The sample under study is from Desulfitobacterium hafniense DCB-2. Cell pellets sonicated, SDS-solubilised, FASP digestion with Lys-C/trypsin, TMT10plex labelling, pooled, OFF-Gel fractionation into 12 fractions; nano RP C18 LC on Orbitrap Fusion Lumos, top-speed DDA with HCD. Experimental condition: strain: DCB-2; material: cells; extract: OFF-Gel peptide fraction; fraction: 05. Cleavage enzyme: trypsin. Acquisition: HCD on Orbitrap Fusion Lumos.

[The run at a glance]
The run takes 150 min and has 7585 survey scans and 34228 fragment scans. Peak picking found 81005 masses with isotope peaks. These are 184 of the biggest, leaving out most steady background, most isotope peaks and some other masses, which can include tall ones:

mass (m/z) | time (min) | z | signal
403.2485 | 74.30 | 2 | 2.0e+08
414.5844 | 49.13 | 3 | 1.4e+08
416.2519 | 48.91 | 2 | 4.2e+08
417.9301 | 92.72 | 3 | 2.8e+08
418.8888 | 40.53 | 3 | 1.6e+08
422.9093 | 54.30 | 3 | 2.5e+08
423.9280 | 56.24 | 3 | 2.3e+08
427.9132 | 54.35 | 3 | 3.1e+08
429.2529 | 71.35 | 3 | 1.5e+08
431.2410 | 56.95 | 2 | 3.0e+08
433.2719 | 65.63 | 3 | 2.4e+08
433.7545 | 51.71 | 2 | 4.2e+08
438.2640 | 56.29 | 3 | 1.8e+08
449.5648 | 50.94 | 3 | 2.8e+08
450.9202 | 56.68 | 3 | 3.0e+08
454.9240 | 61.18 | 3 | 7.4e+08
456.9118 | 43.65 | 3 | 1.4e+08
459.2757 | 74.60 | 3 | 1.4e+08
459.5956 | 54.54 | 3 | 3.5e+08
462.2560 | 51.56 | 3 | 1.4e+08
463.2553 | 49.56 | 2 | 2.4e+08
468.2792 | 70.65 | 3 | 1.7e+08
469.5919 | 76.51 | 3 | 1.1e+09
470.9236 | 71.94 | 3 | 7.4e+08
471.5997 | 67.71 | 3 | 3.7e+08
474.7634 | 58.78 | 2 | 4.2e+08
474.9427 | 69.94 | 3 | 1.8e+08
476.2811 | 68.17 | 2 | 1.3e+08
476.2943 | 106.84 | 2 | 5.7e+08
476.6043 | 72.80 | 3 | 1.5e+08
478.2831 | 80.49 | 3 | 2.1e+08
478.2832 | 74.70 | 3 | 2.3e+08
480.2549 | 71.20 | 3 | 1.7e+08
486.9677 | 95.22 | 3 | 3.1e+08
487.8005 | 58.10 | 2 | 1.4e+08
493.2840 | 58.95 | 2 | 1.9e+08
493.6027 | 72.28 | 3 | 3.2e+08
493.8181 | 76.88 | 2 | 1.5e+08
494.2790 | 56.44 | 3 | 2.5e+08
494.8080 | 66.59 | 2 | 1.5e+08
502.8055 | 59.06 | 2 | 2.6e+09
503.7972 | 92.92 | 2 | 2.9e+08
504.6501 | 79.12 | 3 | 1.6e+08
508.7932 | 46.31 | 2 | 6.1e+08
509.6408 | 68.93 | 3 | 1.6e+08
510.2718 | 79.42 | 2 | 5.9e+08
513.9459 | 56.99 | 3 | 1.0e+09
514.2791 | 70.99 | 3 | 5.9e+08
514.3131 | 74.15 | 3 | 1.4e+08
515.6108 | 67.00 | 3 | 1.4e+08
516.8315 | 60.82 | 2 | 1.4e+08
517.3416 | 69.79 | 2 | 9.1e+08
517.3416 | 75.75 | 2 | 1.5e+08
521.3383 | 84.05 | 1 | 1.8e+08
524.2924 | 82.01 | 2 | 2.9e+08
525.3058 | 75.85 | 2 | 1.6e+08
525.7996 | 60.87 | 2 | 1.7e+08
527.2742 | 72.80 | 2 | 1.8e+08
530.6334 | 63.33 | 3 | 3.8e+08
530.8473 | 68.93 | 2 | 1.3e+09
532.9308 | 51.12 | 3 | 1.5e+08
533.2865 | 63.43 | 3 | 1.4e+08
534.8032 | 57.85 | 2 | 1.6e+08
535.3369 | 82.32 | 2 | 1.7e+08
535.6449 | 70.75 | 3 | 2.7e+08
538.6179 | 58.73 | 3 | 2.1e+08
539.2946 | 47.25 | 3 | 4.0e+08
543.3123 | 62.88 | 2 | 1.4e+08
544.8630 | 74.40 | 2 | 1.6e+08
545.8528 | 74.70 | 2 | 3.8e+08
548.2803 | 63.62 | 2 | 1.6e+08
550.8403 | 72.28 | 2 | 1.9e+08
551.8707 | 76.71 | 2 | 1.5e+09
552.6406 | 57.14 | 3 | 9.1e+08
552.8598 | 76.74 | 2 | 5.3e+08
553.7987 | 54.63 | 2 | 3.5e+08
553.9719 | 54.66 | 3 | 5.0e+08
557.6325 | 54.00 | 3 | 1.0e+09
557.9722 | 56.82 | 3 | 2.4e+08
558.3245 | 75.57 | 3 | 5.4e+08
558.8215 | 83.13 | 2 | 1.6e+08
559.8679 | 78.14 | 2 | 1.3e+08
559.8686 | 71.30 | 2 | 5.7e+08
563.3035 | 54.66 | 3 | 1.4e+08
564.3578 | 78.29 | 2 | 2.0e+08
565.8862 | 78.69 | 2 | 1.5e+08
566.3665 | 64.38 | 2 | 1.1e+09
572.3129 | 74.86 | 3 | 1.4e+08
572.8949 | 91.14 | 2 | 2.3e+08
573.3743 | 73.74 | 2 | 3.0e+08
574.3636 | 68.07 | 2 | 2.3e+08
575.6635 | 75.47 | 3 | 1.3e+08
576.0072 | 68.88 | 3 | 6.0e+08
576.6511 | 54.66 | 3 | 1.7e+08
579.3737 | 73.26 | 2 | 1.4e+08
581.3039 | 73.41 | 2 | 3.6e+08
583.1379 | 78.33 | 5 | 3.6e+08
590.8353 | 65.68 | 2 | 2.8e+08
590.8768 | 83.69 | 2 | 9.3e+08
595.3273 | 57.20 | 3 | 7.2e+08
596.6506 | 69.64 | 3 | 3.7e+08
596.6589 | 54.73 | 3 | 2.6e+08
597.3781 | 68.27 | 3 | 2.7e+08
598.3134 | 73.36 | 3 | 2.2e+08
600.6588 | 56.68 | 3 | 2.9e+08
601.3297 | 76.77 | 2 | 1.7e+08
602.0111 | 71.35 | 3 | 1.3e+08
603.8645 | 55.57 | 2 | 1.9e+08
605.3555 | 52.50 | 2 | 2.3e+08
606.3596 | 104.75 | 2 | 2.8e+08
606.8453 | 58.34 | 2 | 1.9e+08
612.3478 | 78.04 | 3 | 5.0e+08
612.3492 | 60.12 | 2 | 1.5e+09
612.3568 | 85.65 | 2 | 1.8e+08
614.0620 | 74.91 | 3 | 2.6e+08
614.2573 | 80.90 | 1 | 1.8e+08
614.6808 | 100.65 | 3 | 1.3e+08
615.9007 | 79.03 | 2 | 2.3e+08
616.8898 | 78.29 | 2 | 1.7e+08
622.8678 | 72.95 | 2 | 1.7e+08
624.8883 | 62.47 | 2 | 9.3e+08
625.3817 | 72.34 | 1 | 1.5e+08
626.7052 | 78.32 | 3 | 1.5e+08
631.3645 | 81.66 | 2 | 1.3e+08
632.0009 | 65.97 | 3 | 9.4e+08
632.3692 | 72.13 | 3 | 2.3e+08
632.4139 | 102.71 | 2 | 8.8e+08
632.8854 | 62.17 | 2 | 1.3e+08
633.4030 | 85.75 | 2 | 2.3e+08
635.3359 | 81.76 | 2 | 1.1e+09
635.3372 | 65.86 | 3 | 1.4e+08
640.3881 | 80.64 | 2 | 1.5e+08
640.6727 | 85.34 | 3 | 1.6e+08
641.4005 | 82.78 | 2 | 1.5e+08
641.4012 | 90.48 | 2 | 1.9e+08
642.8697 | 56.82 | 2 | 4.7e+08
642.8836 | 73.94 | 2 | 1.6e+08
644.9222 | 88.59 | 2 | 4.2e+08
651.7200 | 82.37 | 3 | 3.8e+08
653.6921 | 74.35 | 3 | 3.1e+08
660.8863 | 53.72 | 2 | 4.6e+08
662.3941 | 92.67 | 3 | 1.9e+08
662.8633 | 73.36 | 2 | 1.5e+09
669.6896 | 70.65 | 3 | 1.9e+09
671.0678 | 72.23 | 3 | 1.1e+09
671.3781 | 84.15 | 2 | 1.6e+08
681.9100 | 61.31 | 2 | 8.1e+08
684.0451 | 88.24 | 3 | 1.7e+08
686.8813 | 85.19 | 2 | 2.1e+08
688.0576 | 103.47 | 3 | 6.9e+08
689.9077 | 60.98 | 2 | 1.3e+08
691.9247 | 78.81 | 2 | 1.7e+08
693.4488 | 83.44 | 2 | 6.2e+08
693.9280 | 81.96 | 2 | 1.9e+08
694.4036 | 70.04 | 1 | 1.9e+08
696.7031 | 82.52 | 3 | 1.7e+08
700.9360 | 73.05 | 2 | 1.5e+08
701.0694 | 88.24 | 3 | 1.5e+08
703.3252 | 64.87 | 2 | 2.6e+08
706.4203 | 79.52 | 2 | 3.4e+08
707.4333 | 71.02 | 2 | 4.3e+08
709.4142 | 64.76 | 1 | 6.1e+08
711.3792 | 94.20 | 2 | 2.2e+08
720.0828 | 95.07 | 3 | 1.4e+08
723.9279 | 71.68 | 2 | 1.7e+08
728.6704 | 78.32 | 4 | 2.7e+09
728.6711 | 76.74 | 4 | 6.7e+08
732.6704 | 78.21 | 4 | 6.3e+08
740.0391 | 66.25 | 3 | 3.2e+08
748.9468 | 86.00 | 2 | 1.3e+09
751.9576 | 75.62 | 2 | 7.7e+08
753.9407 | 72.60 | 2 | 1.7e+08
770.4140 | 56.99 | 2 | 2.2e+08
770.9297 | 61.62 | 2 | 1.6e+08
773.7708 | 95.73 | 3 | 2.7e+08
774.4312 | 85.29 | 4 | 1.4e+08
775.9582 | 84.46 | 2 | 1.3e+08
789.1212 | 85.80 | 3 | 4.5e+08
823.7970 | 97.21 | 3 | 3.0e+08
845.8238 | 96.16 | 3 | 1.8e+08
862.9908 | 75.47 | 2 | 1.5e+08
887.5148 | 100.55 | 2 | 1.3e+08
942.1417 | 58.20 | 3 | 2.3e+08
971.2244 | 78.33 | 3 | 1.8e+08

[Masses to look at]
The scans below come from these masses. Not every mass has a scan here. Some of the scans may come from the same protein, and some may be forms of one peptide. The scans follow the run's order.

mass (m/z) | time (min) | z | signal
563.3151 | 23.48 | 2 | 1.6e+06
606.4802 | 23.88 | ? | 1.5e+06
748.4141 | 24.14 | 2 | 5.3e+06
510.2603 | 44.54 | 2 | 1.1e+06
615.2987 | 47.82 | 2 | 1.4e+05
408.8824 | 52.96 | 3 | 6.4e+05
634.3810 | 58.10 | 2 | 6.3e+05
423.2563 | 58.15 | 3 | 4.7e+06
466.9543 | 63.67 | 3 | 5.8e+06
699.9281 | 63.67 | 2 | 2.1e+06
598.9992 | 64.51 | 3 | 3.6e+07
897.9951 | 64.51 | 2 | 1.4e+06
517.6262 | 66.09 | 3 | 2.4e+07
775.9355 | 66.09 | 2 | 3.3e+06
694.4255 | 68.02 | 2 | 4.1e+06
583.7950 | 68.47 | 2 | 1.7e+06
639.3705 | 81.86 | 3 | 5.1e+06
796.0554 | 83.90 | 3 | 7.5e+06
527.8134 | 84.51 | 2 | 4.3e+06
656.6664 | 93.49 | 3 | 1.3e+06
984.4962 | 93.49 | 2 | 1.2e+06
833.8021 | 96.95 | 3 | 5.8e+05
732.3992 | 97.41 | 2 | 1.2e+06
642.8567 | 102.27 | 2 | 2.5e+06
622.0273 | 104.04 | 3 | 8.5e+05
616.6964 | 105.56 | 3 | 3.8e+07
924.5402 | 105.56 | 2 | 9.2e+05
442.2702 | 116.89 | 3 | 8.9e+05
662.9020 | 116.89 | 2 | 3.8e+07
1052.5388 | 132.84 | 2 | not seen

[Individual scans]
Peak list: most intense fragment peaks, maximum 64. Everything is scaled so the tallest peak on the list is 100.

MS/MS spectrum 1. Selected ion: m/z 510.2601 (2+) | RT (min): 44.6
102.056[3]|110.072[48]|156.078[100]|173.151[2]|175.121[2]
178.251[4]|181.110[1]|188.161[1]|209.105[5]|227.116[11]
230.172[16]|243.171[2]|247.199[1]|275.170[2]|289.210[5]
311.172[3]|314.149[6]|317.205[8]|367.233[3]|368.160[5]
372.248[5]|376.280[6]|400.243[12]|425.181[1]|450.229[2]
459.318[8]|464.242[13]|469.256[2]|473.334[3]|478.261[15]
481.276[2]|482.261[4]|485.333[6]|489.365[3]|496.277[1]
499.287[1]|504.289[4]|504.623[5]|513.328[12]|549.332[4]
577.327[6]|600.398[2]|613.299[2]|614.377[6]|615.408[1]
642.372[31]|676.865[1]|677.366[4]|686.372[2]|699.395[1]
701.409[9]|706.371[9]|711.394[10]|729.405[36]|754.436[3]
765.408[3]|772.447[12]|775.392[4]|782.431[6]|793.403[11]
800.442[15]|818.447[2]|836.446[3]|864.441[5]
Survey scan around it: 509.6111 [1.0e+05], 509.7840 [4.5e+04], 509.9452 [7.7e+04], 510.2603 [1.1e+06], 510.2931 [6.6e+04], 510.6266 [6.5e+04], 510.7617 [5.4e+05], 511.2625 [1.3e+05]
Annotation: [(156.078, "y1"), (227.116, "y2"), (314.149, "y3"), (317.205, "b1"), (464.242, "b2"), (577.327, "b3"), (706.371, "b4"), (793.403, "b5"), (864.441, "b6"), (209.105, "y2-H2O"), (425.181, "y4-H2O"), (400.243, "b2-CH4SO"), (513.328, "b3-CH4SO"), (642.372, "b4-CH4SO"), (729.405, "b5-CH4SO"), (775.392, "b5-H2O"), (800.442, "b6-CH4SO"), (289.210, "a1"), (549.332, "a3"), (765.408, "a5"), (836.446, "a6"), (478.261, "parent-CH4SO++"), (102.056, "imm E"), (110.072, "imm H"), (230.172, "intact tag")]
Match: [+229.1629]-SM[+15.9949]IESAH 99%

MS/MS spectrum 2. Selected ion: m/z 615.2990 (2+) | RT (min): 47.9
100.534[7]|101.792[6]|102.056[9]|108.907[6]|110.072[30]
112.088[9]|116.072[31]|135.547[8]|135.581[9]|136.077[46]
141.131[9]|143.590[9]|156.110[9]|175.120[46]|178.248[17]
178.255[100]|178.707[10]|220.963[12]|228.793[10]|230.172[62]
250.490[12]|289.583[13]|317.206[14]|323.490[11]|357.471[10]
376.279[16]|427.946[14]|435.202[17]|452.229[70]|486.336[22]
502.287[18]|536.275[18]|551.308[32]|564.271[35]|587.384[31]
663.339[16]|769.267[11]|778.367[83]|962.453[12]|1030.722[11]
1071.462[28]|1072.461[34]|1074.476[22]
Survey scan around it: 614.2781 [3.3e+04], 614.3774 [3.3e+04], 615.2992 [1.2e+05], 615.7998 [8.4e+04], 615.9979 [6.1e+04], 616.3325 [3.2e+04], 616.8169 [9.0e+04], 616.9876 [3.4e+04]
Annotation: [(175.120, "y1"), (452.229, "y3"), (317.206, "b1"), (564.271, "b3"), (663.339, "b4"), (778.367, "b5"), (435.202, "y3-NH3"), (536.275, "a3"), (112.088, "imm R-NH3"), (136.077, "imm Y"), (230.172, "intact tag")]
Match: [+229.1629]-SSC[+57.0215]VDYNR 95%

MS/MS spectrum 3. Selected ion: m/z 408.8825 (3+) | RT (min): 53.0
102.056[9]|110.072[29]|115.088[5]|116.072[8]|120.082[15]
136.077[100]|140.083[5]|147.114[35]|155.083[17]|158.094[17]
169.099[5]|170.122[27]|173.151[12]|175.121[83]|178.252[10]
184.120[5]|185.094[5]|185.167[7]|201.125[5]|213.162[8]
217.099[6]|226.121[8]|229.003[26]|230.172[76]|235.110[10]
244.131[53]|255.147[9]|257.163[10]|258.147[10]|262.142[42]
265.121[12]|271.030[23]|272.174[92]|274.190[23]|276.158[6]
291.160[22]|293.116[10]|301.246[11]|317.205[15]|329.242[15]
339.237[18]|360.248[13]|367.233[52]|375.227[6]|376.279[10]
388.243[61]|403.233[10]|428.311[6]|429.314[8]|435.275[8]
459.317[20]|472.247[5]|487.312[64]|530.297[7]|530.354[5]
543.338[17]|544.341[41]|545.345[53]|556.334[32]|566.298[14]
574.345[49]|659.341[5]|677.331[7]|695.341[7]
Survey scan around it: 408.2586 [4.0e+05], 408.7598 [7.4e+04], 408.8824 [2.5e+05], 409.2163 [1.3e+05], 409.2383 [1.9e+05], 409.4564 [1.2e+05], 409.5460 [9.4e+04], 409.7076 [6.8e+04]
Annotation: [(175.121, "y1"), (274.190, "y2"), (403.233, "y3"), (566.298, "y4"), (695.341, "y5"), (367.233, "b1"), (184.120, "b1++"), (530.297, "b2"), (659.341, "b3"), (158.094, "y1-NH3"), (257.163, "y2-NH3"), (677.331, "y5-H2O"), (339.237, "a1"), (102.056, "imm E"), (110.072, "imm H"), (136.077, "imm Y"), (230.172, "intact tag")]
Match: [+229.1629]-HYEYEVR 99%

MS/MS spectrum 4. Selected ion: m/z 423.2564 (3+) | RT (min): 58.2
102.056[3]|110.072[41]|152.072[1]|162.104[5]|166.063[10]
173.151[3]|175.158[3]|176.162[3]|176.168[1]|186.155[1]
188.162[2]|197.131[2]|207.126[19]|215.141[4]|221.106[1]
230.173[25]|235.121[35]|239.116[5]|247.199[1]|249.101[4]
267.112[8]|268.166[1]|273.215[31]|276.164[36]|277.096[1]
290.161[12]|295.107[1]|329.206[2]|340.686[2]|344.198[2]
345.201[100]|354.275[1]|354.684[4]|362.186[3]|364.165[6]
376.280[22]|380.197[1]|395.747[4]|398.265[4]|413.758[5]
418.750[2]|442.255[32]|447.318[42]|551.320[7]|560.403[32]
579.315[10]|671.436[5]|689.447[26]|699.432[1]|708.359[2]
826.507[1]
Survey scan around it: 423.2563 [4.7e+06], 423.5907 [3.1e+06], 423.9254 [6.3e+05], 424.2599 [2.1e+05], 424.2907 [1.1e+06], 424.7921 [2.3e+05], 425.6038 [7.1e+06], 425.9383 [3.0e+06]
Annotation: [(376.280, "y1"), (447.318, "y2"), (560.403, "y3"), (689.447, "y4"), (826.507, "y5"), (413.758, "y5++"), (345.201, "b1"), (442.255, "b2"), (579.315, "b3"), (290.161, "b3++"), (708.359, "b4"), (354.684, "b4++"), (671.436, "y4-H2O"), (551.320, "a3"), (207.126, "int. PH-CO"), (235.121, "int. PH"), (239.116, "int. HE-CO"), (249.101, "int. HE-H2O"), (267.112, "int. HE"), (362.186, "int. HEL-H2O"), (364.165, "int. PHE"), (380.197, "int. HEL"), (102.056, "imm E"), (110.072, "imm H"), (230.173, "intact tag")]
Match: [+229.1629]-DPHELAK[+229.1629] 99%

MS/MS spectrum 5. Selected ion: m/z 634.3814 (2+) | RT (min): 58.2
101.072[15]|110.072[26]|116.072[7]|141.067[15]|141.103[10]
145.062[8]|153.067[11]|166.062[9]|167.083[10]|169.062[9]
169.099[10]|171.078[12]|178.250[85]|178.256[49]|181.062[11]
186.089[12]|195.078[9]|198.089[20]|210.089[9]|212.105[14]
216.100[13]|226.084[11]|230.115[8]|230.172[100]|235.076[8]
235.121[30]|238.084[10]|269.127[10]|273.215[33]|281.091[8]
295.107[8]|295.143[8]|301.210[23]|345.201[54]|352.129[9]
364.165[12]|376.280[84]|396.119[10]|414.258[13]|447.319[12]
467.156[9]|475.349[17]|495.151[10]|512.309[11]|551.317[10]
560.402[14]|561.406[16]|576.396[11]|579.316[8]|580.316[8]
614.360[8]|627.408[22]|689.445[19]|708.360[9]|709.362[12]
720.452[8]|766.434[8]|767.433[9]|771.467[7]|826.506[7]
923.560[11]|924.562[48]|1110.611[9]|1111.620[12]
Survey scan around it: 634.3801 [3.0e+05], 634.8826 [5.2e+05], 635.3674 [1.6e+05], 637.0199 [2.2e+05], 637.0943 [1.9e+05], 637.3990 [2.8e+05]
Same neutral mass as scan 4, at another charge and at about the same time. Recurring here: that scan's b1, b3, b4, y1, y2, y3, y4 and y5.
Annotation: [(376.280, "y1"), (447.319, "y2"), (560.402, "y3"), (689.445, "y4"), (826.506, "y5"), (923.560, "y6"), (345.201, "b1"), (579.316, "b3"), (708.360, "b4"), (414.258, "a2"), (551.317, "a3"), (364.165, "int. PHE"), (110.072, "imm H"), (230.172, "intact tag")]
Match: [+229.1629]-DPHELAK[+229.1629] 99%

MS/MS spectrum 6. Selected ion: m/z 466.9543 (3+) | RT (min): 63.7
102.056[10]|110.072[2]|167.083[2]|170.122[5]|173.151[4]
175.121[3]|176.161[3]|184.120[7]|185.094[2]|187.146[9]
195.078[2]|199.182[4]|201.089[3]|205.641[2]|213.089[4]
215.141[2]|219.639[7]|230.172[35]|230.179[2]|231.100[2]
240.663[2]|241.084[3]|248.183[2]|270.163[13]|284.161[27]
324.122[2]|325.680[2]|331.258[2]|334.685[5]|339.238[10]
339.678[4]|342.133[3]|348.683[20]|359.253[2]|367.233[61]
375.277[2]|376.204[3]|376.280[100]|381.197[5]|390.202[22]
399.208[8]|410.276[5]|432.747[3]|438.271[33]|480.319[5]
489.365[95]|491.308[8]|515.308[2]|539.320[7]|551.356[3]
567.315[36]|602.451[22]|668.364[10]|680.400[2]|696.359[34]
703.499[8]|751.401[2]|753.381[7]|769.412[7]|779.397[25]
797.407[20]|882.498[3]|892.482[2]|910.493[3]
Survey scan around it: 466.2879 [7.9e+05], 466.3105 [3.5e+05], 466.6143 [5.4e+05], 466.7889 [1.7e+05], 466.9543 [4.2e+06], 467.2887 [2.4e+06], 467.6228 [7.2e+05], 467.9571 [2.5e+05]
Annotation: [(376.280, "y1"), (489.365, "y2"), (602.451, "y3"), (703.499, "y4"), (367.233, "b1"), (184.120, "b1++"), (438.271, "b2"), (219.639, "b2++"), (567.315, "b3"), (284.161, "b3++"), (696.359, "b4"), (348.683, "b4++"), (797.407, "b5"), (399.208, "b5++"), (910.493, "b6"), (359.253, "y1-NH3"), (339.678, "b4-H2O++"), (779.397, "b5-H2O"), (390.202, "b5-H2O++"), (892.482, "b6-H2O"), (339.238, "a1"), (410.276, "a2"), (539.320, "a3"), (668.364, "a4"), (769.412, "a5"), (882.498, "a6"), (187.146, "int. TL-CO"), (201.089, "int. AE"), (213.089, "int. ET-H2O"), (215.141, "int. TL"), (231.100, "int. ET"), (102.056, "imm E"), (110.072, "imm H"), (230.172, "intact tag")]
Match: [+229.1629]-HAEETLIK[+229.1629] 99%

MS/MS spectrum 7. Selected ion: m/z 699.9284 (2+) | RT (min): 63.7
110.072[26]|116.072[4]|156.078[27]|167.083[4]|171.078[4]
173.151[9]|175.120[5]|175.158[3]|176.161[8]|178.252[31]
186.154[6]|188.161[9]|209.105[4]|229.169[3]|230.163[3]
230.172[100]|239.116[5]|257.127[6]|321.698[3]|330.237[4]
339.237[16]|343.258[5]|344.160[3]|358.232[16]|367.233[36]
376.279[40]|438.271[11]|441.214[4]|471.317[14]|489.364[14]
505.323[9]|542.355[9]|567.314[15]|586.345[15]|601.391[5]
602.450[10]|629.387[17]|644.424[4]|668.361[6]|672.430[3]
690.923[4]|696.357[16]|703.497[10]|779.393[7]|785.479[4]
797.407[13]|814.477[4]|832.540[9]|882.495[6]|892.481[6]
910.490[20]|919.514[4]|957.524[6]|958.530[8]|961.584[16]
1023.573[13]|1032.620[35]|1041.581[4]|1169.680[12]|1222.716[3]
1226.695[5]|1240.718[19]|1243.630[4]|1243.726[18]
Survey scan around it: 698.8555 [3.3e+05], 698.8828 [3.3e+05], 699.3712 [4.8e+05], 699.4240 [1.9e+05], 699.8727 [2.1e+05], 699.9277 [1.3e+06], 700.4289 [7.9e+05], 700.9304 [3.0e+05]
Same neutral mass as scan 6, in a different charge state and at about the same time. The peaks in common include that scan's b3, b4, b5, b6, y1, y2, y3 and y4.
Annotation: [(376.279, "y1"), (489.364, "y2"), (602.450, "y3"), (703.497, "y4"), (832.540, "y5"), (961.584, "y6"), (1032.620, "y7"), (367.233, "b1"), (438.271, "b2"), (567.314, "b3"), (696.357, "b4"), (797.407, "b5"), (910.490, "b6"), (1023.573, "b7"), (779.393, "b5-H2O"), (892.481, "b6-H2O"), (339.237, "a1"), (668.361, "a4"), (882.495, "a6"), (690.923, "parent-H2O++"), (110.072, "imm H"), (230.172, "intact tag")]
Match: [+229.1629]-HAEETLIK[+229.1629] 99%

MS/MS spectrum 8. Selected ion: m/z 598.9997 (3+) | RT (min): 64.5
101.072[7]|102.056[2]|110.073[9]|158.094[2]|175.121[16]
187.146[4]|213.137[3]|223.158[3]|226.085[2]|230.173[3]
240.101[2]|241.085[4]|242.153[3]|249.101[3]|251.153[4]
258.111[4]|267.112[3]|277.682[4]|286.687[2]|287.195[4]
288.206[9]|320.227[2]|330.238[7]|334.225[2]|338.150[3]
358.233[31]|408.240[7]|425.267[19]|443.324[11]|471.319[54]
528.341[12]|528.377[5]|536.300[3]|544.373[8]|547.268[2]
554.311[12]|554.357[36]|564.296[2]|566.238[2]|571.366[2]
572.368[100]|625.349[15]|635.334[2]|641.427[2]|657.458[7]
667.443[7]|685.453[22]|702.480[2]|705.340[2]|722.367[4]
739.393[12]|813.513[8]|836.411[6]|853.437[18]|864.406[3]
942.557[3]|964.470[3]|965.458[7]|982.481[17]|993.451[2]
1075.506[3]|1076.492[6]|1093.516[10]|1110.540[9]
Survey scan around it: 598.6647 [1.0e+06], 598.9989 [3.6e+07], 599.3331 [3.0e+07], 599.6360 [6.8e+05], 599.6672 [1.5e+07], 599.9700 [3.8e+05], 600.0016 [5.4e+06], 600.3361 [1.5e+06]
Annotation: [(175.121, "y1"), (288.206, "y2"), (425.267, "y3"), (213.137, "y3++"), (554.311, "y4"), (625.349, "y5"), (739.393, "y6"), (853.437, "y7"), (982.481, "y8"), (1110.540, "y9"), (287.195, "b1"), (358.233, "b2"), (471.319, "b3"), (572.368, "b4"), (685.453, "b5"), (813.513, "b6"), (942.557, "b7"), (158.094, "y1-NH3"), (408.240, "y3-NH3"), (536.300, "y4-H2O"), (722.367, "y6-NH3"), (836.411, "y7-NH3"), (964.470, "y8-H2O"), (965.458, "y8-NH3"), (1093.516, "y9-NH3"), (554.357, "b4-H2O"), (667.443, "b5-H2O"), (330.238, "a2"), (443.324, "a3"), (544.373, "a4"), (657.458, "a5"), (223.158, "int. HI-CO"), (240.101, "int. QE-H2O"), (242.153, "int. IQ"), (249.101, "int. EH-H2O"), (251.153, "int. HI"), (258.111, "int. QE"), (267.112, "int. EH"), (338.150, "int. AEH"), (101.072, "imm Q"), (102.056, "imm E"), (110.073, "imm H"), (230.173, "intact tag")]
Match: [+229.1629]-GAITIQENNAEHIR 99%

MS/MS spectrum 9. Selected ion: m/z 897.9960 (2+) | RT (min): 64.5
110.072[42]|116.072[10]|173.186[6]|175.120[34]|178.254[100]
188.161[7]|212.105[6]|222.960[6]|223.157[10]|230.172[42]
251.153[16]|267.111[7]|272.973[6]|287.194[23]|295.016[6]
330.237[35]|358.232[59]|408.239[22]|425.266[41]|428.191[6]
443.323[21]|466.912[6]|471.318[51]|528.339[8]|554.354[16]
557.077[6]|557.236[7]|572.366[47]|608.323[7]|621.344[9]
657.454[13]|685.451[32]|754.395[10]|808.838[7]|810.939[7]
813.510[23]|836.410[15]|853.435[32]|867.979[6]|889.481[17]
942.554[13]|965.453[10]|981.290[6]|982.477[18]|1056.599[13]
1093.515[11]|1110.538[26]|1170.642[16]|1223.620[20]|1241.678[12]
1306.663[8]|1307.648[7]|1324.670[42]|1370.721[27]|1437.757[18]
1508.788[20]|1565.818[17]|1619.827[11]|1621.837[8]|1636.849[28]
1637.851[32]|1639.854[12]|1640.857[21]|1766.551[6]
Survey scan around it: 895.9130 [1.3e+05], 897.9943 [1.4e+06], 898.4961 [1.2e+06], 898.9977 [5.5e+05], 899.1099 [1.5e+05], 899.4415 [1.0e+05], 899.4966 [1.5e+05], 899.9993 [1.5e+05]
Same neutral mass as scan 8, in a different charge state and at about the same time. The peaks in common include scan 8's b5, b6, b7, y1, y3, y7, y8 and y9.
Annotation: [(175.120, "y1"), (425.266, "y3"), (853.435, "y7"), (982.477, "y8"), (1110.538, "y9"), (1223.620, "y10"), (1324.670, "y11"), (1437.757, "y12"), (1508.788, "y13"), (287.194, "b1"), (358.232, "b2"), (471.318, "b3"), (572.366, "b4"), (685.451, "b5"), (813.510, "b6"), (942.554, "b7"), (1056.599, "b8"), (1170.642, "b9"), (1241.678, "b10"), (1370.721, "b11"), (754.395, "b12++"), (810.939, "b13++"), (408.239, "y3-NH3"), (608.323, "y5-NH3"), (836.410, "y7-NH3"), (965.453, "y8-NH3"), (1093.515, "y9-NH3"), (1306.663, "y11-H2O"), (1307.648, "y11-NH3"), (554.354, "b4-H2O"), (330.237, "a2"), (443.323, "a3"), (657.454, "a5"), (889.481, "parent-NH3++"), (223.157, "int. HI-CO"), (251.153, "int. HI"), (267.111, "int. EH"), (110.072, "imm H"), (230.172, "intact tag")]
Match: [+229.1629]-GAITIQENNAEHIR 99%

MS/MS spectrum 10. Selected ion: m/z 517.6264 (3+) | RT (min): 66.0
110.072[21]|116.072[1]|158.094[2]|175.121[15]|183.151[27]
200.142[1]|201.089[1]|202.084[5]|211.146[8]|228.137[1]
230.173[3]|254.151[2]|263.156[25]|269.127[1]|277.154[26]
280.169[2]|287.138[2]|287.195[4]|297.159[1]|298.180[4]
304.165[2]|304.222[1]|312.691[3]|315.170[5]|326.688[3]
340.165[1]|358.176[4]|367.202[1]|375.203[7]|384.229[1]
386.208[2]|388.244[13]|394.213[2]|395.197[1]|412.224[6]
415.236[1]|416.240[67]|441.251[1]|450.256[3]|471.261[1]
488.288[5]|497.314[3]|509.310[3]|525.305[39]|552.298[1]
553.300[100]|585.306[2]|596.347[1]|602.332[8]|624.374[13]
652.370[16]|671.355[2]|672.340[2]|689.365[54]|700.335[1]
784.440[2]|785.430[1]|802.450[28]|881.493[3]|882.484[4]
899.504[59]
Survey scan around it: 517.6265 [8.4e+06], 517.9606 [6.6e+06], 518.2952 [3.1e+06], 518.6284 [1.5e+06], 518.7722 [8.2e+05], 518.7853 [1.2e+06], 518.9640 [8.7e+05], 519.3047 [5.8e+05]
Annotation: [(175.121, "y1"), (304.165, "y2"), (375.203, "y3"), (488.288, "y4"), (602.332, "y5"), (689.365, "y6"), (802.450, "y7"), (899.504, "y8"), (450.256, "y8++"), (287.195, "b1"), (416.240, "b2"), (553.300, "b3"), (277.154, "b3++"), (652.370, "b4"), (326.688, "b4++"), (158.094, "y1-NH3"), (287.138, "y2-NH3"), (358.176, "y3-NH3"), (471.261, "y4-NH3"), (585.306, "y5-NH3"), (671.355, "y6-H2O"), (672.340, "y6-NH3"), (784.440, "y7-H2O"), (785.430, "y7-NH3"), (881.493, "y8-H2O"), (882.484, "y8-NH3"), (441.251, "y8-H2O++"), (388.244, "a2"), (525.305, "a3"), (624.374, "a4"), (183.151, "int. PL-CO"), (200.142, "int. NI-CO"), (201.089, "int. AE"), (202.084, "int. SN"), (211.146, "int. PL"), (228.137, "int. NI"), (280.169, "int. PLS-H2O"), (297.159, "int. LSN-H2O"), (298.180, "int. PLS"), (315.170, "int. LSN"), (386.208, "int. SNIA"), (412.224, "int. PLSN"), (596.347, "int. PLSNIA"), (110.072, "imm H"), (230.173, "intact tag")]
Match: [+229.1629]-GEHVPLSNIAER 99%

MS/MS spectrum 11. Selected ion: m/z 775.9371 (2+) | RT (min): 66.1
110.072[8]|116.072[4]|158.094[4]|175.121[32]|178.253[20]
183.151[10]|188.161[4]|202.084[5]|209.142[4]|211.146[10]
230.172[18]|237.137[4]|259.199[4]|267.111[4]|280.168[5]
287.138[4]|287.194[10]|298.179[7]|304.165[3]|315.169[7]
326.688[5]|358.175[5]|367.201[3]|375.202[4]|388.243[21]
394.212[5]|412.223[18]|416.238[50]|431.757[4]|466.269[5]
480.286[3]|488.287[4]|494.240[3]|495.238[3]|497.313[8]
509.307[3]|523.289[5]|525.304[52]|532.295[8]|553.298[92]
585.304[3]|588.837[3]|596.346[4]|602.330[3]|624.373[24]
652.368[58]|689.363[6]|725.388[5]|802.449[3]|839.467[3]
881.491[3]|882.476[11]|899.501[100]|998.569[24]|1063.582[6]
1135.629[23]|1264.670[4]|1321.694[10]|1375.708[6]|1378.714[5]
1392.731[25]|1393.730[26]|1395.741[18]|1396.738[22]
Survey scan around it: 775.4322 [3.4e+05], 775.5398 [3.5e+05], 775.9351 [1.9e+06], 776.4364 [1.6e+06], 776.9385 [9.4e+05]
The same neutral mass as scan 10, at another charge and at about the same time. The peaks in common include scan 10's y1, y2, y3, y4, y5, y6, y7 and y8.
Annotation: [(175.121, "y1"), (304.165, "y2"), (375.202, "y3"), (488.287, "y4"), (602.330, "y5"), (689.363, "y6"), (802.449, "y7"), (899.501, "y8"), (998.569, "y9"), (1135.629, "y10"), (1264.670, "y11"), (287.194, "b1"), (416.238, "b2"), (553.298, "b3"), (652.368, "b4"), (431.757, "b6++"), (1063.582, "b8"), (532.295, "b8++"), (588.837, "b9++"), (158.094, "y1-NH3"), (287.138, "y2-NH3"), (358.175, "y3-NH3"), (585.304, "y5-NH3"), (881.491, "y8-H2O"), (882.476, "y8-NH3"), (466.269, "b7-H2O++"), (523.289, "b8-H2O++"), (259.199, "a1"), (388.243, "a2"), (525.304, "a3"), (624.373, "a4"), (183.151, "int. PL-CO"), (202.084, "int. SN"), (209.142, "int. HV-CO"), (211.146, "int. PL"), (237.137, "int. HV"), (267.111, "int. EH"), (280.168, "int. PLS-H2O"), (298.179, "int. PLS"), (315.169, "int. LSN"), (412.223, "int. PLSN"), (596.346, "int. PLSNIA"), (110.072, "imm H"), (230.172, "intact tag")]
Match: [+229.1629]-GEHVPLSNIAER 99%

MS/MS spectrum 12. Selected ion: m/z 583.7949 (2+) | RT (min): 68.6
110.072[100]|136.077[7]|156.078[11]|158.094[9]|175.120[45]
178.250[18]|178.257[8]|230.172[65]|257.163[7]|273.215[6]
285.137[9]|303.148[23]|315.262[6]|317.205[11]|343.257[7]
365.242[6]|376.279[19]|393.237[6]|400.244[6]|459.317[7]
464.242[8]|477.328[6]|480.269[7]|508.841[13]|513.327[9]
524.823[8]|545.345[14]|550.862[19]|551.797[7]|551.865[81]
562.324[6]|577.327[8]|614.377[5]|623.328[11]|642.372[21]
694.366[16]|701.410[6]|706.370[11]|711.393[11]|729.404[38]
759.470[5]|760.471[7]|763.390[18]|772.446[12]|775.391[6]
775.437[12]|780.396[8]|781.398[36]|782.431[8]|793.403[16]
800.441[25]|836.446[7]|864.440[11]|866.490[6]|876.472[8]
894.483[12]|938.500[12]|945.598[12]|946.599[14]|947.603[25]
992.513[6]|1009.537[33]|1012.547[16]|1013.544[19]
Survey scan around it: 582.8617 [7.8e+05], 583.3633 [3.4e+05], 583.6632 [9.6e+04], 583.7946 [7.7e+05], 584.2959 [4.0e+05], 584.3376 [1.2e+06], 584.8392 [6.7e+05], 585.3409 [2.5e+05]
Against scan 1, this peptide measures about 147.07 Da heavier. Shared peaks include that scan's b1, b2, b3, b4, b5 and b6. Shifted by that mass: that scan's y1 to 303.148 (y2 here).
Annotation: [(303.148, "y2"), (317.205, "b1"), (464.242, "b2"), (577.327, "b3"), (706.370, "b4"), (793.403, "b5"), (864.440, "b6"), (285.137, "y2-H2O"), (400.244, "b2-CH4SO"), (513.327, "b3-CH4SO"), (642.372, "b4-CH4SO"), (729.404, "b5-CH4SO"), (775.391, "b5-H2O"), (800.441, "b6-CH4SO"), (836.446, "a6"), (551.797, "parent-CH4SO++"), (110.072, "imm H"), (230.172, "intact tag")]
Match: [+229.1629]-SM[+15.9949]IESAHF 75%

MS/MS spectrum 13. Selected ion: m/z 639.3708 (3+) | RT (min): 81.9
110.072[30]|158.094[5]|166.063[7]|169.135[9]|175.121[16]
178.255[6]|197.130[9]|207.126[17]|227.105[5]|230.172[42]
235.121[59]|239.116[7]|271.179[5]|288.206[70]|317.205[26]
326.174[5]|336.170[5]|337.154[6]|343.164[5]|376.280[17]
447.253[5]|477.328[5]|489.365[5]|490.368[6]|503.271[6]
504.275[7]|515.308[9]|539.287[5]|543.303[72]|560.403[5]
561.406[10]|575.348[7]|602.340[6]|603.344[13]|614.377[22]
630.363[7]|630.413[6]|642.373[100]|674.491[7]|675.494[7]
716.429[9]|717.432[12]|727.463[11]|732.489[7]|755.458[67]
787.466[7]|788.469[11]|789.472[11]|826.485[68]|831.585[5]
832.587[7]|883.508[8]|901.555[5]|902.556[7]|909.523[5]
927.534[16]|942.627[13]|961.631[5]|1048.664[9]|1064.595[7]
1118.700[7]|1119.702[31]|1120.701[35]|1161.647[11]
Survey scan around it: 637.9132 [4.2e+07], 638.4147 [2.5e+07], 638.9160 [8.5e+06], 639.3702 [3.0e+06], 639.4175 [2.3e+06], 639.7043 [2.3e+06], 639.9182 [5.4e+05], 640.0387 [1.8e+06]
Annotation: [(175.121, "y1"), (288.206, "y2"), (630.363, "y5"), (826.485, "y7"), (927.534, "y8"), (1064.595, "y9"), (1161.647, "y10"), (317.205, "b1"), (543.303, "b3"), (642.373, "b4"), (755.458, "b5"), (158.094, "y1-NH3"), (271.179, "y2-NH3"), (909.523, "y8-H2O"), (515.308, "a3"), (614.377, "a4"), (727.463, "a5"), (169.135, "int. PV-CO"), (197.130, "int. PV"), (207.126, "int. PH-CO"), (227.105, "int. PE"), (235.121, "int. PH"), (239.116, "int. HT"), (326.174, "int. PEV"), (336.170, "int. PHT"), (343.164, "int. VQD"), (539.287, "int. PVVQD"), (110.072, "imm H"), (230.172, "intact tag")]
Match: [+229.1629]-SPEVIPHTPVVQDLR 99%

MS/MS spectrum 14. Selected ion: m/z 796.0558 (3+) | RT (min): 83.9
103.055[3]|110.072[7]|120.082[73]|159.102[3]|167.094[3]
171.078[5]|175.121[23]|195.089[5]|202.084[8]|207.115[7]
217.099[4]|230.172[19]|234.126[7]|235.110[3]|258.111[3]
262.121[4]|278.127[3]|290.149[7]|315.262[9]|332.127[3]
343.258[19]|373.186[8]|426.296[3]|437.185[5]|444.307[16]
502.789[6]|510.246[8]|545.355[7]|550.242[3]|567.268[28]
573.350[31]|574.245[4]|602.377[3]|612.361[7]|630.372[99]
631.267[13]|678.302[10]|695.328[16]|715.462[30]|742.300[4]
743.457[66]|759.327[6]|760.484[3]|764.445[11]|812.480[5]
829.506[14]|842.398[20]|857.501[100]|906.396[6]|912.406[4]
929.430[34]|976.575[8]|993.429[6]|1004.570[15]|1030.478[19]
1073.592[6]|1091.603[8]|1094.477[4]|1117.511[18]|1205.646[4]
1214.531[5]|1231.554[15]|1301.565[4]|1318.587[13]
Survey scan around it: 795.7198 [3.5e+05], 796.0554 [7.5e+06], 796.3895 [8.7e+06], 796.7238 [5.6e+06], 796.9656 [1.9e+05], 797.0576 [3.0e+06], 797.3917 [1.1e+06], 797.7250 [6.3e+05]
Annotation: [(175.121, "y1"), (290.149, "y2"), (437.185, "y3"), (574.245, "y4"), (631.267, "y5"), (759.327, "y6"), (906.396, "y7"), (993.429, "y8"), (1094.477, "y9"), (343.258, "b1"), (444.307, "b2"), (573.350, "b3"), (630.372, "b4"), (743.457, "b5"), (857.501, "b6"), (1004.570, "b7"), (1091.603, "b8"), (1205.646, "b9"), (373.186, "y3-CH4SO"), (510.246, "y4-CH4SO"), (567.268, "y5-CH4SO"), (695.328, "y6-CH4SO"), (742.300, "y6-NH3"), (842.398, "y7-CH4SO"), (929.430, "y8-CH4SO"), (1030.478, "y9-CH4SO"), (1117.511, "y10-CH4SO"), (1231.554, "y11-CH4SO"), (1318.587, "y12-CH4SO"), (426.296, "b2-H2O"), (612.361, "b4-H2O"), (1073.592, "b8-H2O"), (315.262, "a1"), (545.355, "a3"), (602.377, "a4"), (715.462, "a5"), (829.506, "a6"), (976.575, "a7"), (167.094, "int. GH-CO"), (195.089, "int. GH"), (202.084, "int. SN"), (207.115, "int. FS-CO"), (217.099, "int. FS-H2O"), (234.126, "int. NF-CO"), (235.110, "int. FS"), (262.121, "int. NF"), (110.072, "imm H"), (120.082, "imm F"), (230.172, "intact tag")]
Match: [+229.1629]-LTEGLNFSNSTSFQGHM[+15.9949]DR 99%

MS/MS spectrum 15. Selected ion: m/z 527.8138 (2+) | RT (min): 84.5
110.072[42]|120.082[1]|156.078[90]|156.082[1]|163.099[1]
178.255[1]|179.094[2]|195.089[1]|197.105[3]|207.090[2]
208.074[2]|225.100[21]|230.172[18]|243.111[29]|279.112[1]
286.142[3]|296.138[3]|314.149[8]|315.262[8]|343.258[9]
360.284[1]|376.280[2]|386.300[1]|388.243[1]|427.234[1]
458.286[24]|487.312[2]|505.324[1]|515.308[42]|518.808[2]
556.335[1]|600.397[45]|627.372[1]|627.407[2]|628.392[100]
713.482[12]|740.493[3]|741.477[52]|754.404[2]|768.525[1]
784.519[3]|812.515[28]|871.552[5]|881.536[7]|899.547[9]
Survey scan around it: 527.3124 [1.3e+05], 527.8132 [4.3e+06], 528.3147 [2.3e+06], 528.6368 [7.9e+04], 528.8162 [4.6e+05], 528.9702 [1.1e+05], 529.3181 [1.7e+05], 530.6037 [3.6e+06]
Annotation: [(156.078, "y1"), (243.111, "y2"), (314.149, "y3"), (427.234, "y4"), (343.258, "b1"), (458.286, "b2"), (515.308, "b3"), (628.392, "b4"), (741.477, "b5"), (812.515, "b6"), (899.547, "b7"), (225.100, "y2-H2O"), (296.138, "y3-H2O"), (881.536, "b7-H2O"), (315.262, "a1"), (487.312, "a3"), (600.397, "a4"), (713.482, "a5"), (784.519, "a6"), (871.552, "a7"), (518.808, "parent-H2O++"), (286.142, "int. DGL"), (110.072, "imm H"), (230.172, "intact tag")]
Match: [+229.1629]-IDGLIASH 99%

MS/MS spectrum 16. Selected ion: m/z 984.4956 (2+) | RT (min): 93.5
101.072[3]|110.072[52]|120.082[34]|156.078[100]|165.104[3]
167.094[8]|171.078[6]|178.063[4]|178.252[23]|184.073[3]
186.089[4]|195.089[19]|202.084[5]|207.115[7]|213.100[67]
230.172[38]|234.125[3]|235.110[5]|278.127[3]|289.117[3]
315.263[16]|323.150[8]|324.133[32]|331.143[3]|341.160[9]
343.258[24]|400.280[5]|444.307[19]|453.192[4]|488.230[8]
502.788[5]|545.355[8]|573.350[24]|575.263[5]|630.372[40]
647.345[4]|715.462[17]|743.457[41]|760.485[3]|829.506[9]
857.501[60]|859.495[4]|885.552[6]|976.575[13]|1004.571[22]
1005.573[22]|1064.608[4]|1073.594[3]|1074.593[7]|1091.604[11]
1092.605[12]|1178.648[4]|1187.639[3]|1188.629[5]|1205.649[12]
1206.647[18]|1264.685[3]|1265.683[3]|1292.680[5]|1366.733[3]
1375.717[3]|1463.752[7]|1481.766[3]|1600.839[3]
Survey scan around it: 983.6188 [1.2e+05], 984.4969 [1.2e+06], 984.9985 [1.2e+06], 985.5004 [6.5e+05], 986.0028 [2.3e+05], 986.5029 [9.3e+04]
Relative to scan 14, this peptide measures about 418.17 Da lighter. Shared peaks include scan 14's b2, b3, b4, b5, b6, b7, b8 and b9. Shifted by that mass: that scan's y4 to 156.078 (y1 here), y5 to 213.100 (y2 here), y6 to 341.160 (y3 here), y7 to 488.230 (y4 here), y8 to 575.263 (y5 here).
Annotation: [(156.078, "y1"), (213.100, "y2"), (341.160, "y3"), (488.230, "y4"), (575.263, "y5"), (343.258, "b1"), (444.307, "b2"), (573.350, "b3"), (630.372, "b4"), (743.457, "b5"), (857.501, "b6"), (1004.571, "b7"), (1091.604, "b8"), (1205.649, "b9"), (1292.680, "b10"), (195.089, "y2-H2O"), (323.150, "y3-H2O"), (324.133, "y3-NH3"), (1073.594, "b8-H2O"), (1187.639, "b9-H2O"), (1188.629, "b9-NH3"), (1375.717, "b11-H2O"), (315.263, "a1"), (545.355, "a3"), (715.462, "a5"), (829.506, "a6"), (976.575, "a7"), (1264.685, "a10"), (184.073, "int. SN-H2O"), (186.089, "int. QG"), (202.084, "int. SN"), (207.115, "int. FS-CO"), (235.110, "int. FS"), (289.117, "int. SNS"), (101.072, "imm Q"), (110.072, "imm H"), (120.082, "imm F"), (230.172, "intact tag"), (1005.573, "b7 M+1"), (1092.605, "b8 M+1"), (1265.683, "a10 M+1")]
Match: [+229.1629]-LTEGLNFSNSTSFQGH 99%

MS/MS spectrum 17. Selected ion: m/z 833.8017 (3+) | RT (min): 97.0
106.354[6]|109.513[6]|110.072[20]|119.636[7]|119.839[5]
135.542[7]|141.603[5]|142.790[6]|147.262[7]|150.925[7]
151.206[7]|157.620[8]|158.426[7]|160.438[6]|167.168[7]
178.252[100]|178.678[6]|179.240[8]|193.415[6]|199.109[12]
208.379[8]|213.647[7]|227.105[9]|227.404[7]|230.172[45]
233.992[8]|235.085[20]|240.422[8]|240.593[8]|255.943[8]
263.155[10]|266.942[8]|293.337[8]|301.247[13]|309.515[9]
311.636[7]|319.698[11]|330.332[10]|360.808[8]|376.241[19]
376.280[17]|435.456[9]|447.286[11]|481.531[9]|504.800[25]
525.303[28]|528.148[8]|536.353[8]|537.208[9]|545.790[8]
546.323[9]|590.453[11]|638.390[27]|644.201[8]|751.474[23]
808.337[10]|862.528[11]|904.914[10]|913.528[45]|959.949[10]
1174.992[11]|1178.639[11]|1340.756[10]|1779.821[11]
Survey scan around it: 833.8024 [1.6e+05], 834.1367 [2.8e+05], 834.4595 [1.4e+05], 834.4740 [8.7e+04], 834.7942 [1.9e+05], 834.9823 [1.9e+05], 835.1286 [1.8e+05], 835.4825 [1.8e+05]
Annotation: [(376.280, "y1"), (525.303, "b3"), (263.155, "b3++"), (638.390, "b4"), (319.698, "b4++"), (751.474, "b5"), (376.241, "b5++"), (504.800, "b7++"), (913.528, "y6-CH4SO"), (546.323, "b8-H2O++"), (110.072, "imm H"), (230.172, "intact tag")]
Match: [+229.1629]-GTHLIWATGGSLVPEEVM[+15.9949]K[+229.1629] 90%

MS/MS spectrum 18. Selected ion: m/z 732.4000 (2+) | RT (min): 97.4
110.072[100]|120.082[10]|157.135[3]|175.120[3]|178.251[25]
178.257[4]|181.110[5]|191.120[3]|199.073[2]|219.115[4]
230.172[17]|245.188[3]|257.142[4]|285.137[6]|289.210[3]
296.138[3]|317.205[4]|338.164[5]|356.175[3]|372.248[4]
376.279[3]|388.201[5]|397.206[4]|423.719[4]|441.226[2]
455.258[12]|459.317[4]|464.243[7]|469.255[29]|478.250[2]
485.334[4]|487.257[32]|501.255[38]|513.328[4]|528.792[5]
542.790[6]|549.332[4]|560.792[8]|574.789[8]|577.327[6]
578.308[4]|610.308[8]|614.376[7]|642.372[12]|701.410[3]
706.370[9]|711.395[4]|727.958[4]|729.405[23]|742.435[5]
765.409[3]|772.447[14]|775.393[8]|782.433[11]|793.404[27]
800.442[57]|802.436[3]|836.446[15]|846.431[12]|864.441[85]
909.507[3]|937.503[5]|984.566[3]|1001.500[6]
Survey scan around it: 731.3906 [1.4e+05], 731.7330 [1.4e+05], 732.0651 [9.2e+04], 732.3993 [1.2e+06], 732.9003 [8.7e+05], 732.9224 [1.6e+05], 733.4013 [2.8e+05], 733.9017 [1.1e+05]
Against scan 1, this peptide measures about 444.28 Da heavier. Recurring here: that scan's b1, b2, b3, b4, b5 and b6.
Annotation: [(245.188, "y2"), (317.205, "b1"), (464.243, "b2"), (577.327, "b3"), (706.370, "b4"), (793.404, "b5"), (864.441, "b6"), (1001.500, "b7"), (501.255, "b7++"), (574.789, "b8++"), (610.308, "b9++"), (513.328, "b3-CH4SO"), (642.372, "b4-CH4SO"), (729.405, "b5-CH4SO"), (775.393, "b5-H2O"), (800.442, "b6-CH4SO"), (846.431, "b6-H2O"), (937.503, "b7-CH4SO"), (289.210, "a1"), (549.332, "a3"), (765.409, "a5"), (836.446, "a6"), (191.120, "int. FA-CO"), (219.115, "int. FA"), (257.142, "int. HF-CO"), (285.137, "int. HF"), (296.138, "int. SAH"), (356.175, "int. AHF"), (110.072, "imm H"), (120.082, "imm F"), (230.172, "intact tag")]
Match: [+229.1629]-SM[+15.9949]IESAHFALL 99%

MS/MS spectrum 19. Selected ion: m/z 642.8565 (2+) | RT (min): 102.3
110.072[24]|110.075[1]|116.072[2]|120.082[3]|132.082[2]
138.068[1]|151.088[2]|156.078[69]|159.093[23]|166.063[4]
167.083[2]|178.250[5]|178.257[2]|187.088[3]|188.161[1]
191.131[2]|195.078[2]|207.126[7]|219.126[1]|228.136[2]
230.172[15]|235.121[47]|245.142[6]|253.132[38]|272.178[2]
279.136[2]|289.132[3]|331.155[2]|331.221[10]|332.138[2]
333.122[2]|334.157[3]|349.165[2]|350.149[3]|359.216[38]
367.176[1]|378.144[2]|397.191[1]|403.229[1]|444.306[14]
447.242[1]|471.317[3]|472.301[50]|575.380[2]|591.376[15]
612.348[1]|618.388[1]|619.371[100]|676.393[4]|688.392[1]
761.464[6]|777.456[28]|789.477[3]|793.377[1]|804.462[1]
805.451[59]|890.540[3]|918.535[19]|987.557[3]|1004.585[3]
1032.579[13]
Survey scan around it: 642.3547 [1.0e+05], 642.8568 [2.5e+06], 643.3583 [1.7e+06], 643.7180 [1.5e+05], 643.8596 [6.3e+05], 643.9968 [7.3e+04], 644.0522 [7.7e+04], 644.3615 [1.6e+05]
Annotation: [(156.078, "y1"), (253.132, "y2"), (367.176, "y3"), (359.216, "b1"), (472.301, "b2"), (619.371, "b3"), (805.451, "b4"), (918.535, "b5"), (1032.579, "b6"), (138.068, "y1-H2O"), (235.121, "y2-H2O"), (349.165, "y3-H2O"), (350.149, "y3-NH3"), (331.221, "a1"), (444.306, "a2"), (591.376, "a3"), (777.456, "a4"), (890.540, "a5"), (1004.585, "a6"), (228.136, "int. IN"), (334.157, "int. FW"), (447.242, "int. IFW"), (110.072, "imm H"), (120.082, "imm F"), (159.093, "imm W"), (230.172, "intact tag")]
Match: [+229.1629]-EIFWINPH 99%

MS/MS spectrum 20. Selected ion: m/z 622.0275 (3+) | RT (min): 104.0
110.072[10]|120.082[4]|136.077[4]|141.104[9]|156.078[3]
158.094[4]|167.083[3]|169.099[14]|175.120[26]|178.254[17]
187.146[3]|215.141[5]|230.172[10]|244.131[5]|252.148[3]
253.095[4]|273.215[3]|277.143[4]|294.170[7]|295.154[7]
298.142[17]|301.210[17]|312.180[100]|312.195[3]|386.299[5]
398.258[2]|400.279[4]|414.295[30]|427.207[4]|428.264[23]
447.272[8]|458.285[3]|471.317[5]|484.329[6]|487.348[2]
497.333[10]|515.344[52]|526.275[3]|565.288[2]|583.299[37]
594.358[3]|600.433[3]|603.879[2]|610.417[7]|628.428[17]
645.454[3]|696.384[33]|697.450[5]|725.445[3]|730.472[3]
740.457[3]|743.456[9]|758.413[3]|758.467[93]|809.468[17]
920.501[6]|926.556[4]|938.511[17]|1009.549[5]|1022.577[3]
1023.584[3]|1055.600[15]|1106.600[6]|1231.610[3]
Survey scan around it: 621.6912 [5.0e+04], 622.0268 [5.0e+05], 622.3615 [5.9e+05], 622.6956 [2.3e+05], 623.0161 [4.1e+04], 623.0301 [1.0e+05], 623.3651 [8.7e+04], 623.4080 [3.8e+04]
Annotation: none made
Match: unknown

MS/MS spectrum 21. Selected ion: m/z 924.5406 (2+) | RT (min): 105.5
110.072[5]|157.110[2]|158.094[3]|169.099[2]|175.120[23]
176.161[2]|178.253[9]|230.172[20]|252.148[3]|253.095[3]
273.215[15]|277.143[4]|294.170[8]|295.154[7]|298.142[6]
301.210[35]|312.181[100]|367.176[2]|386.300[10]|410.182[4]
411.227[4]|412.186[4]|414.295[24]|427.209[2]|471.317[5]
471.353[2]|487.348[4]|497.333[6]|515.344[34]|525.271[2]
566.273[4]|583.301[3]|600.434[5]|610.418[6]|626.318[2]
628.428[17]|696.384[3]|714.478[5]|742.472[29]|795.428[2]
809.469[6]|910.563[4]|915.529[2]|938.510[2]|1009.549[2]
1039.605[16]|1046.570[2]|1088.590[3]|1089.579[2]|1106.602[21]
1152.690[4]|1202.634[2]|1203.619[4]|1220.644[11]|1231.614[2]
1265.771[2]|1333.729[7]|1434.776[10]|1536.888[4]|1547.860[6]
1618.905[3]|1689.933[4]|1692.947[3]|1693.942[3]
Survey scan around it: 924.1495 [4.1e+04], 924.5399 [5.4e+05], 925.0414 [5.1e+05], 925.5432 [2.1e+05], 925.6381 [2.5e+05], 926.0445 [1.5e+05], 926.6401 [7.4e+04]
Annotation: [(175.120, "y1"), (312.181, "y2"), (427.209, "y3"), (583.301, "y5"), (696.384, "y6"), (809.469, "y7"), (938.510, "y8"), (1009.549, "y9"), (1106.602, "y10"), (1220.644, "y11"), (1333.729, "y12"), (1434.776, "y13"), (1547.860, "y14"), (301.210, "b1"), (414.295, "b2"), (515.344, "b3"), (628.428, "b4"), (742.472, "b5"), (910.563, "b7"), (1039.605, "b8"), (1152.690, "b9"), (1265.771, "b10"), (1536.888, "b13"), (157.110, "y1-H2O"), (158.094, "y1-NH3"), (294.170, "y2-H2O"), (295.154, "y2-NH3"), (410.182, "y3-NH3"), (566.273, "y5-NH3"), (1088.590, "y10-H2O"), (1089.579, "y10-NH3"), (1202.634, "y11-H2O"), (1203.619, "y11-NH3"), (497.333, "b3-H2O"), (610.418, "b4-H2O"), (273.215, "a1"), (386.300, "a2"), (487.348, "a3"), (600.434, "a4"), (714.478, "a5"), (915.529, "parent-H2O++"), (169.099, "int. PA"), (253.095, "int. DH"), (298.142, "int. PAE"), (411.227, "int. PAEI"), (412.186, "int. NPAE"), (110.072, "imm H"), (230.172, "intact tag")]
Match: [+229.1629]-AITINPAEILGVDHR 99%

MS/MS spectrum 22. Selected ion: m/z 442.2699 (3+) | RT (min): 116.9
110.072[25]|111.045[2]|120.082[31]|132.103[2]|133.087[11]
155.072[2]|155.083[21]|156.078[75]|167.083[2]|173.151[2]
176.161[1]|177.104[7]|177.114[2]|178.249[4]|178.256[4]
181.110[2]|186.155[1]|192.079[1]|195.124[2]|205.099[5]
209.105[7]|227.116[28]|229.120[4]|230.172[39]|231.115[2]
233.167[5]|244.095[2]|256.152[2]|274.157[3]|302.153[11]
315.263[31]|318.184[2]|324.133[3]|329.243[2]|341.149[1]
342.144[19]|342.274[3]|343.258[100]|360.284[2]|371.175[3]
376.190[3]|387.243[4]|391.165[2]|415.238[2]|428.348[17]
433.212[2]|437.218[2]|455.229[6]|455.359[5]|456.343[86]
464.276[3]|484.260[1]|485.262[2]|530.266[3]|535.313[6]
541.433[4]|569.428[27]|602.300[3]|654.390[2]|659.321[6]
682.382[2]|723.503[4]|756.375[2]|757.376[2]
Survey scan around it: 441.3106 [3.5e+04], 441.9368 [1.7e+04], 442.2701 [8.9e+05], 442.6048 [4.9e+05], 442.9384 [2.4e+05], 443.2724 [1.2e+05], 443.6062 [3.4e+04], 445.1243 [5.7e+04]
Annotation: [(156.078, "y1"), (227.116, "y2"), (342.144, "y3"), (455.229, "y4"), (602.300, "y5"), (659.321, "y6"), (756.375, "y7"), (343.258, "b1"), (456.343, "b2"), (569.428, "b3"), (723.503, "b5"), (209.105, "y2-H2O"), (324.133, "y3-H2O"), (437.218, "y4-H2O"), (315.263, "a1"), (428.348, "a2"), (541.433, "a3"), (155.083, "int. PG"), (177.104, "int. GF-CO"), (205.099, "int. GF"), (229.120, "int. ID"), (302.153, "int. PGF"), (318.184, "int. GFI"), (376.190, "int. FID"), (415.238, "int. LPGF"), (433.212, "int. GFID"), (530.266, "int. PGFID"), (110.072, "imm H"), (120.082, "imm F"), (230.172, "intact tag")]
Match: [+229.1629]-LILPGFIDAH 99%

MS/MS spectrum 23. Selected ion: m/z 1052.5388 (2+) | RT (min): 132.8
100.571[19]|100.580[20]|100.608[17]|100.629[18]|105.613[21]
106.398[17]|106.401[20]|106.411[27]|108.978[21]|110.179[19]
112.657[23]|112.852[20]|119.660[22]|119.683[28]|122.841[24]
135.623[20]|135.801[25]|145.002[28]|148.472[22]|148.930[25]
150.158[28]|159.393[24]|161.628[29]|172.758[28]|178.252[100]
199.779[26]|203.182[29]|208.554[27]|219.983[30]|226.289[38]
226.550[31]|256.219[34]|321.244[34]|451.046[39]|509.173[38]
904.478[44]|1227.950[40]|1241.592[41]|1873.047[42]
Annotation: none made
Match: unknown

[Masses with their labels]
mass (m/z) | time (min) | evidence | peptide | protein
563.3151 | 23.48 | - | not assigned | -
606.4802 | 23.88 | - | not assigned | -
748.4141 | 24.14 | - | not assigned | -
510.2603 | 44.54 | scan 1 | [+229.1629]-SM[+15.9949]IESAH | Glyoxalase-like domain-containing protein (B8FXJ1)
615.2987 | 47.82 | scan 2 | [+229.1629]-SSC[+57.0215]VDYNR | gatB
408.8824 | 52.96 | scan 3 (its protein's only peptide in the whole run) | [+229.1629]-HYEYEVR | Uncharacterized protein (B8FPJ6) (rests on one peptide)
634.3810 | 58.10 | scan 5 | [+229.1629]-DPHELAK[+229.1629] | Glyoxalase-like domain-containing protein (B8FXJ1)
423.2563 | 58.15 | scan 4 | [+229.1629]-DPHELAK[+229.1629] | Glyoxalase-like domain-containing protein (B8FXJ1)
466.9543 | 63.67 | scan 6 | [+229.1629]-HAEETLIK[+229.1629] | dsdA
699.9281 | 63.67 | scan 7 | [+229.1629]-HAEETLIK[+229.1629] | dsdA
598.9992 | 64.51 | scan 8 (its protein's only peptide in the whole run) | [+229.1629]-GAITIQENNAEHIR | chorismate mutase (B8FPI1) (rests on one peptide)
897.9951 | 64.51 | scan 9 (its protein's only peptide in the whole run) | [+229.1629]-GAITIQENNAEHIR | chorismate mutase (B8FPI1) (rests on one peptide)
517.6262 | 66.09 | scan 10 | [+229.1629]-GEHVPLSNIAER | Transcriptional regulator, BadM/Rrf2 family (B8G0Y9)
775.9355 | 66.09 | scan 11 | [+229.1629]-GEHVPLSNIAER | Transcriptional regulator, BadM/Rrf2 family (B8G0Y9)
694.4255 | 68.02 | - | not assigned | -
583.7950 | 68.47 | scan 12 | [+229.1629]-SM[+15.9949]IESAHF (uncertain) | Glyoxalase-like domain-containing protein (B8FXJ1), if the peptide is right
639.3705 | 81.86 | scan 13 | [+229.1629]-SPEVIPHTPVVQDLR | dsdA
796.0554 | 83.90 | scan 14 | [+229.1629]-LTEGLNFSNSTSFQGHM[+15.9949]DR | O-antigen ligase-related domain-containing protein (B8FWJ7)
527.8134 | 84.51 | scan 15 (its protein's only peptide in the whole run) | [+229.1629]-IDGLIASH | VanW family protein (B8FVP0) (rests on one peptide)
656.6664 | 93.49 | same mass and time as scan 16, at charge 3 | [+229.1629]-LTEGLNFSNSTSFQGH | O-antigen ligase-related domain-containing protein (B8FWJ7)
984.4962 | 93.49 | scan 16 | [+229.1629]-LTEGLNFSNSTSFQGH | O-antigen ligase-related domain-containing protein (B8FWJ7)
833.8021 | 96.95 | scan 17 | [+229.1629]-GTHLIWATGGSLVPEEVM[+15.9949]K[+229.1629] | a variant or close relative of dsdA
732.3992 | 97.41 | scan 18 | [+229.1629]-SM[+15.9949]IESAHFALL | Glyoxalase-like domain-containing protein (B8FXJ1)
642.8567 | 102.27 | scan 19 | [+229.1629]-EIFWINPH | dsdA
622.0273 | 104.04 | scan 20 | not assigned | -
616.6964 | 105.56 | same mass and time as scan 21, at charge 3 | [+229.1629]-AITINPAEILGVDHR | Amidohydrolase (B8G2C7)
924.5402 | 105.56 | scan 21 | [+229.1629]-AITINPAEILGVDHR | Amidohydrolase (B8G2C7)
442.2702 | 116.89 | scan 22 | [+229.1629]-LILPGFIDAH | Amidohydrolase (B8G2C7)
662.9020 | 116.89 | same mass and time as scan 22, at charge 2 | [+229.1629]-LILPGFIDAH | Amidohydrolase (B8G2C7)
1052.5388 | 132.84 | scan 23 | not assigned | -

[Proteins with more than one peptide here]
- Scans 1, 4, 5 and 18: 3 peptides of Glyoxalase-like domain-containing protein (Dhaf_2887, B8FXJ1). These scans cover residues 19-25 and 132-142 of its 142 residues. Scan 12 may belong here too.
- Scans 6, 7, 13, 17 and 19: 4 peptides of Probable D-serine dehydratase (dsdA, Q24WR0) or of its close relatives.
- Scans 14 and 16: 2 peptides of O-antigen ligase-related domain-containing protein (Dhaf_4494, B8FWJ7). These scans cover residues 301-319 of its 447 residues.
- Scans 21 and 22: 2 peptides of Amidohydrolase (Dhaf_1389, B8G2C7). These scans cover residues 55-64 and 337-351 of its 389 residues.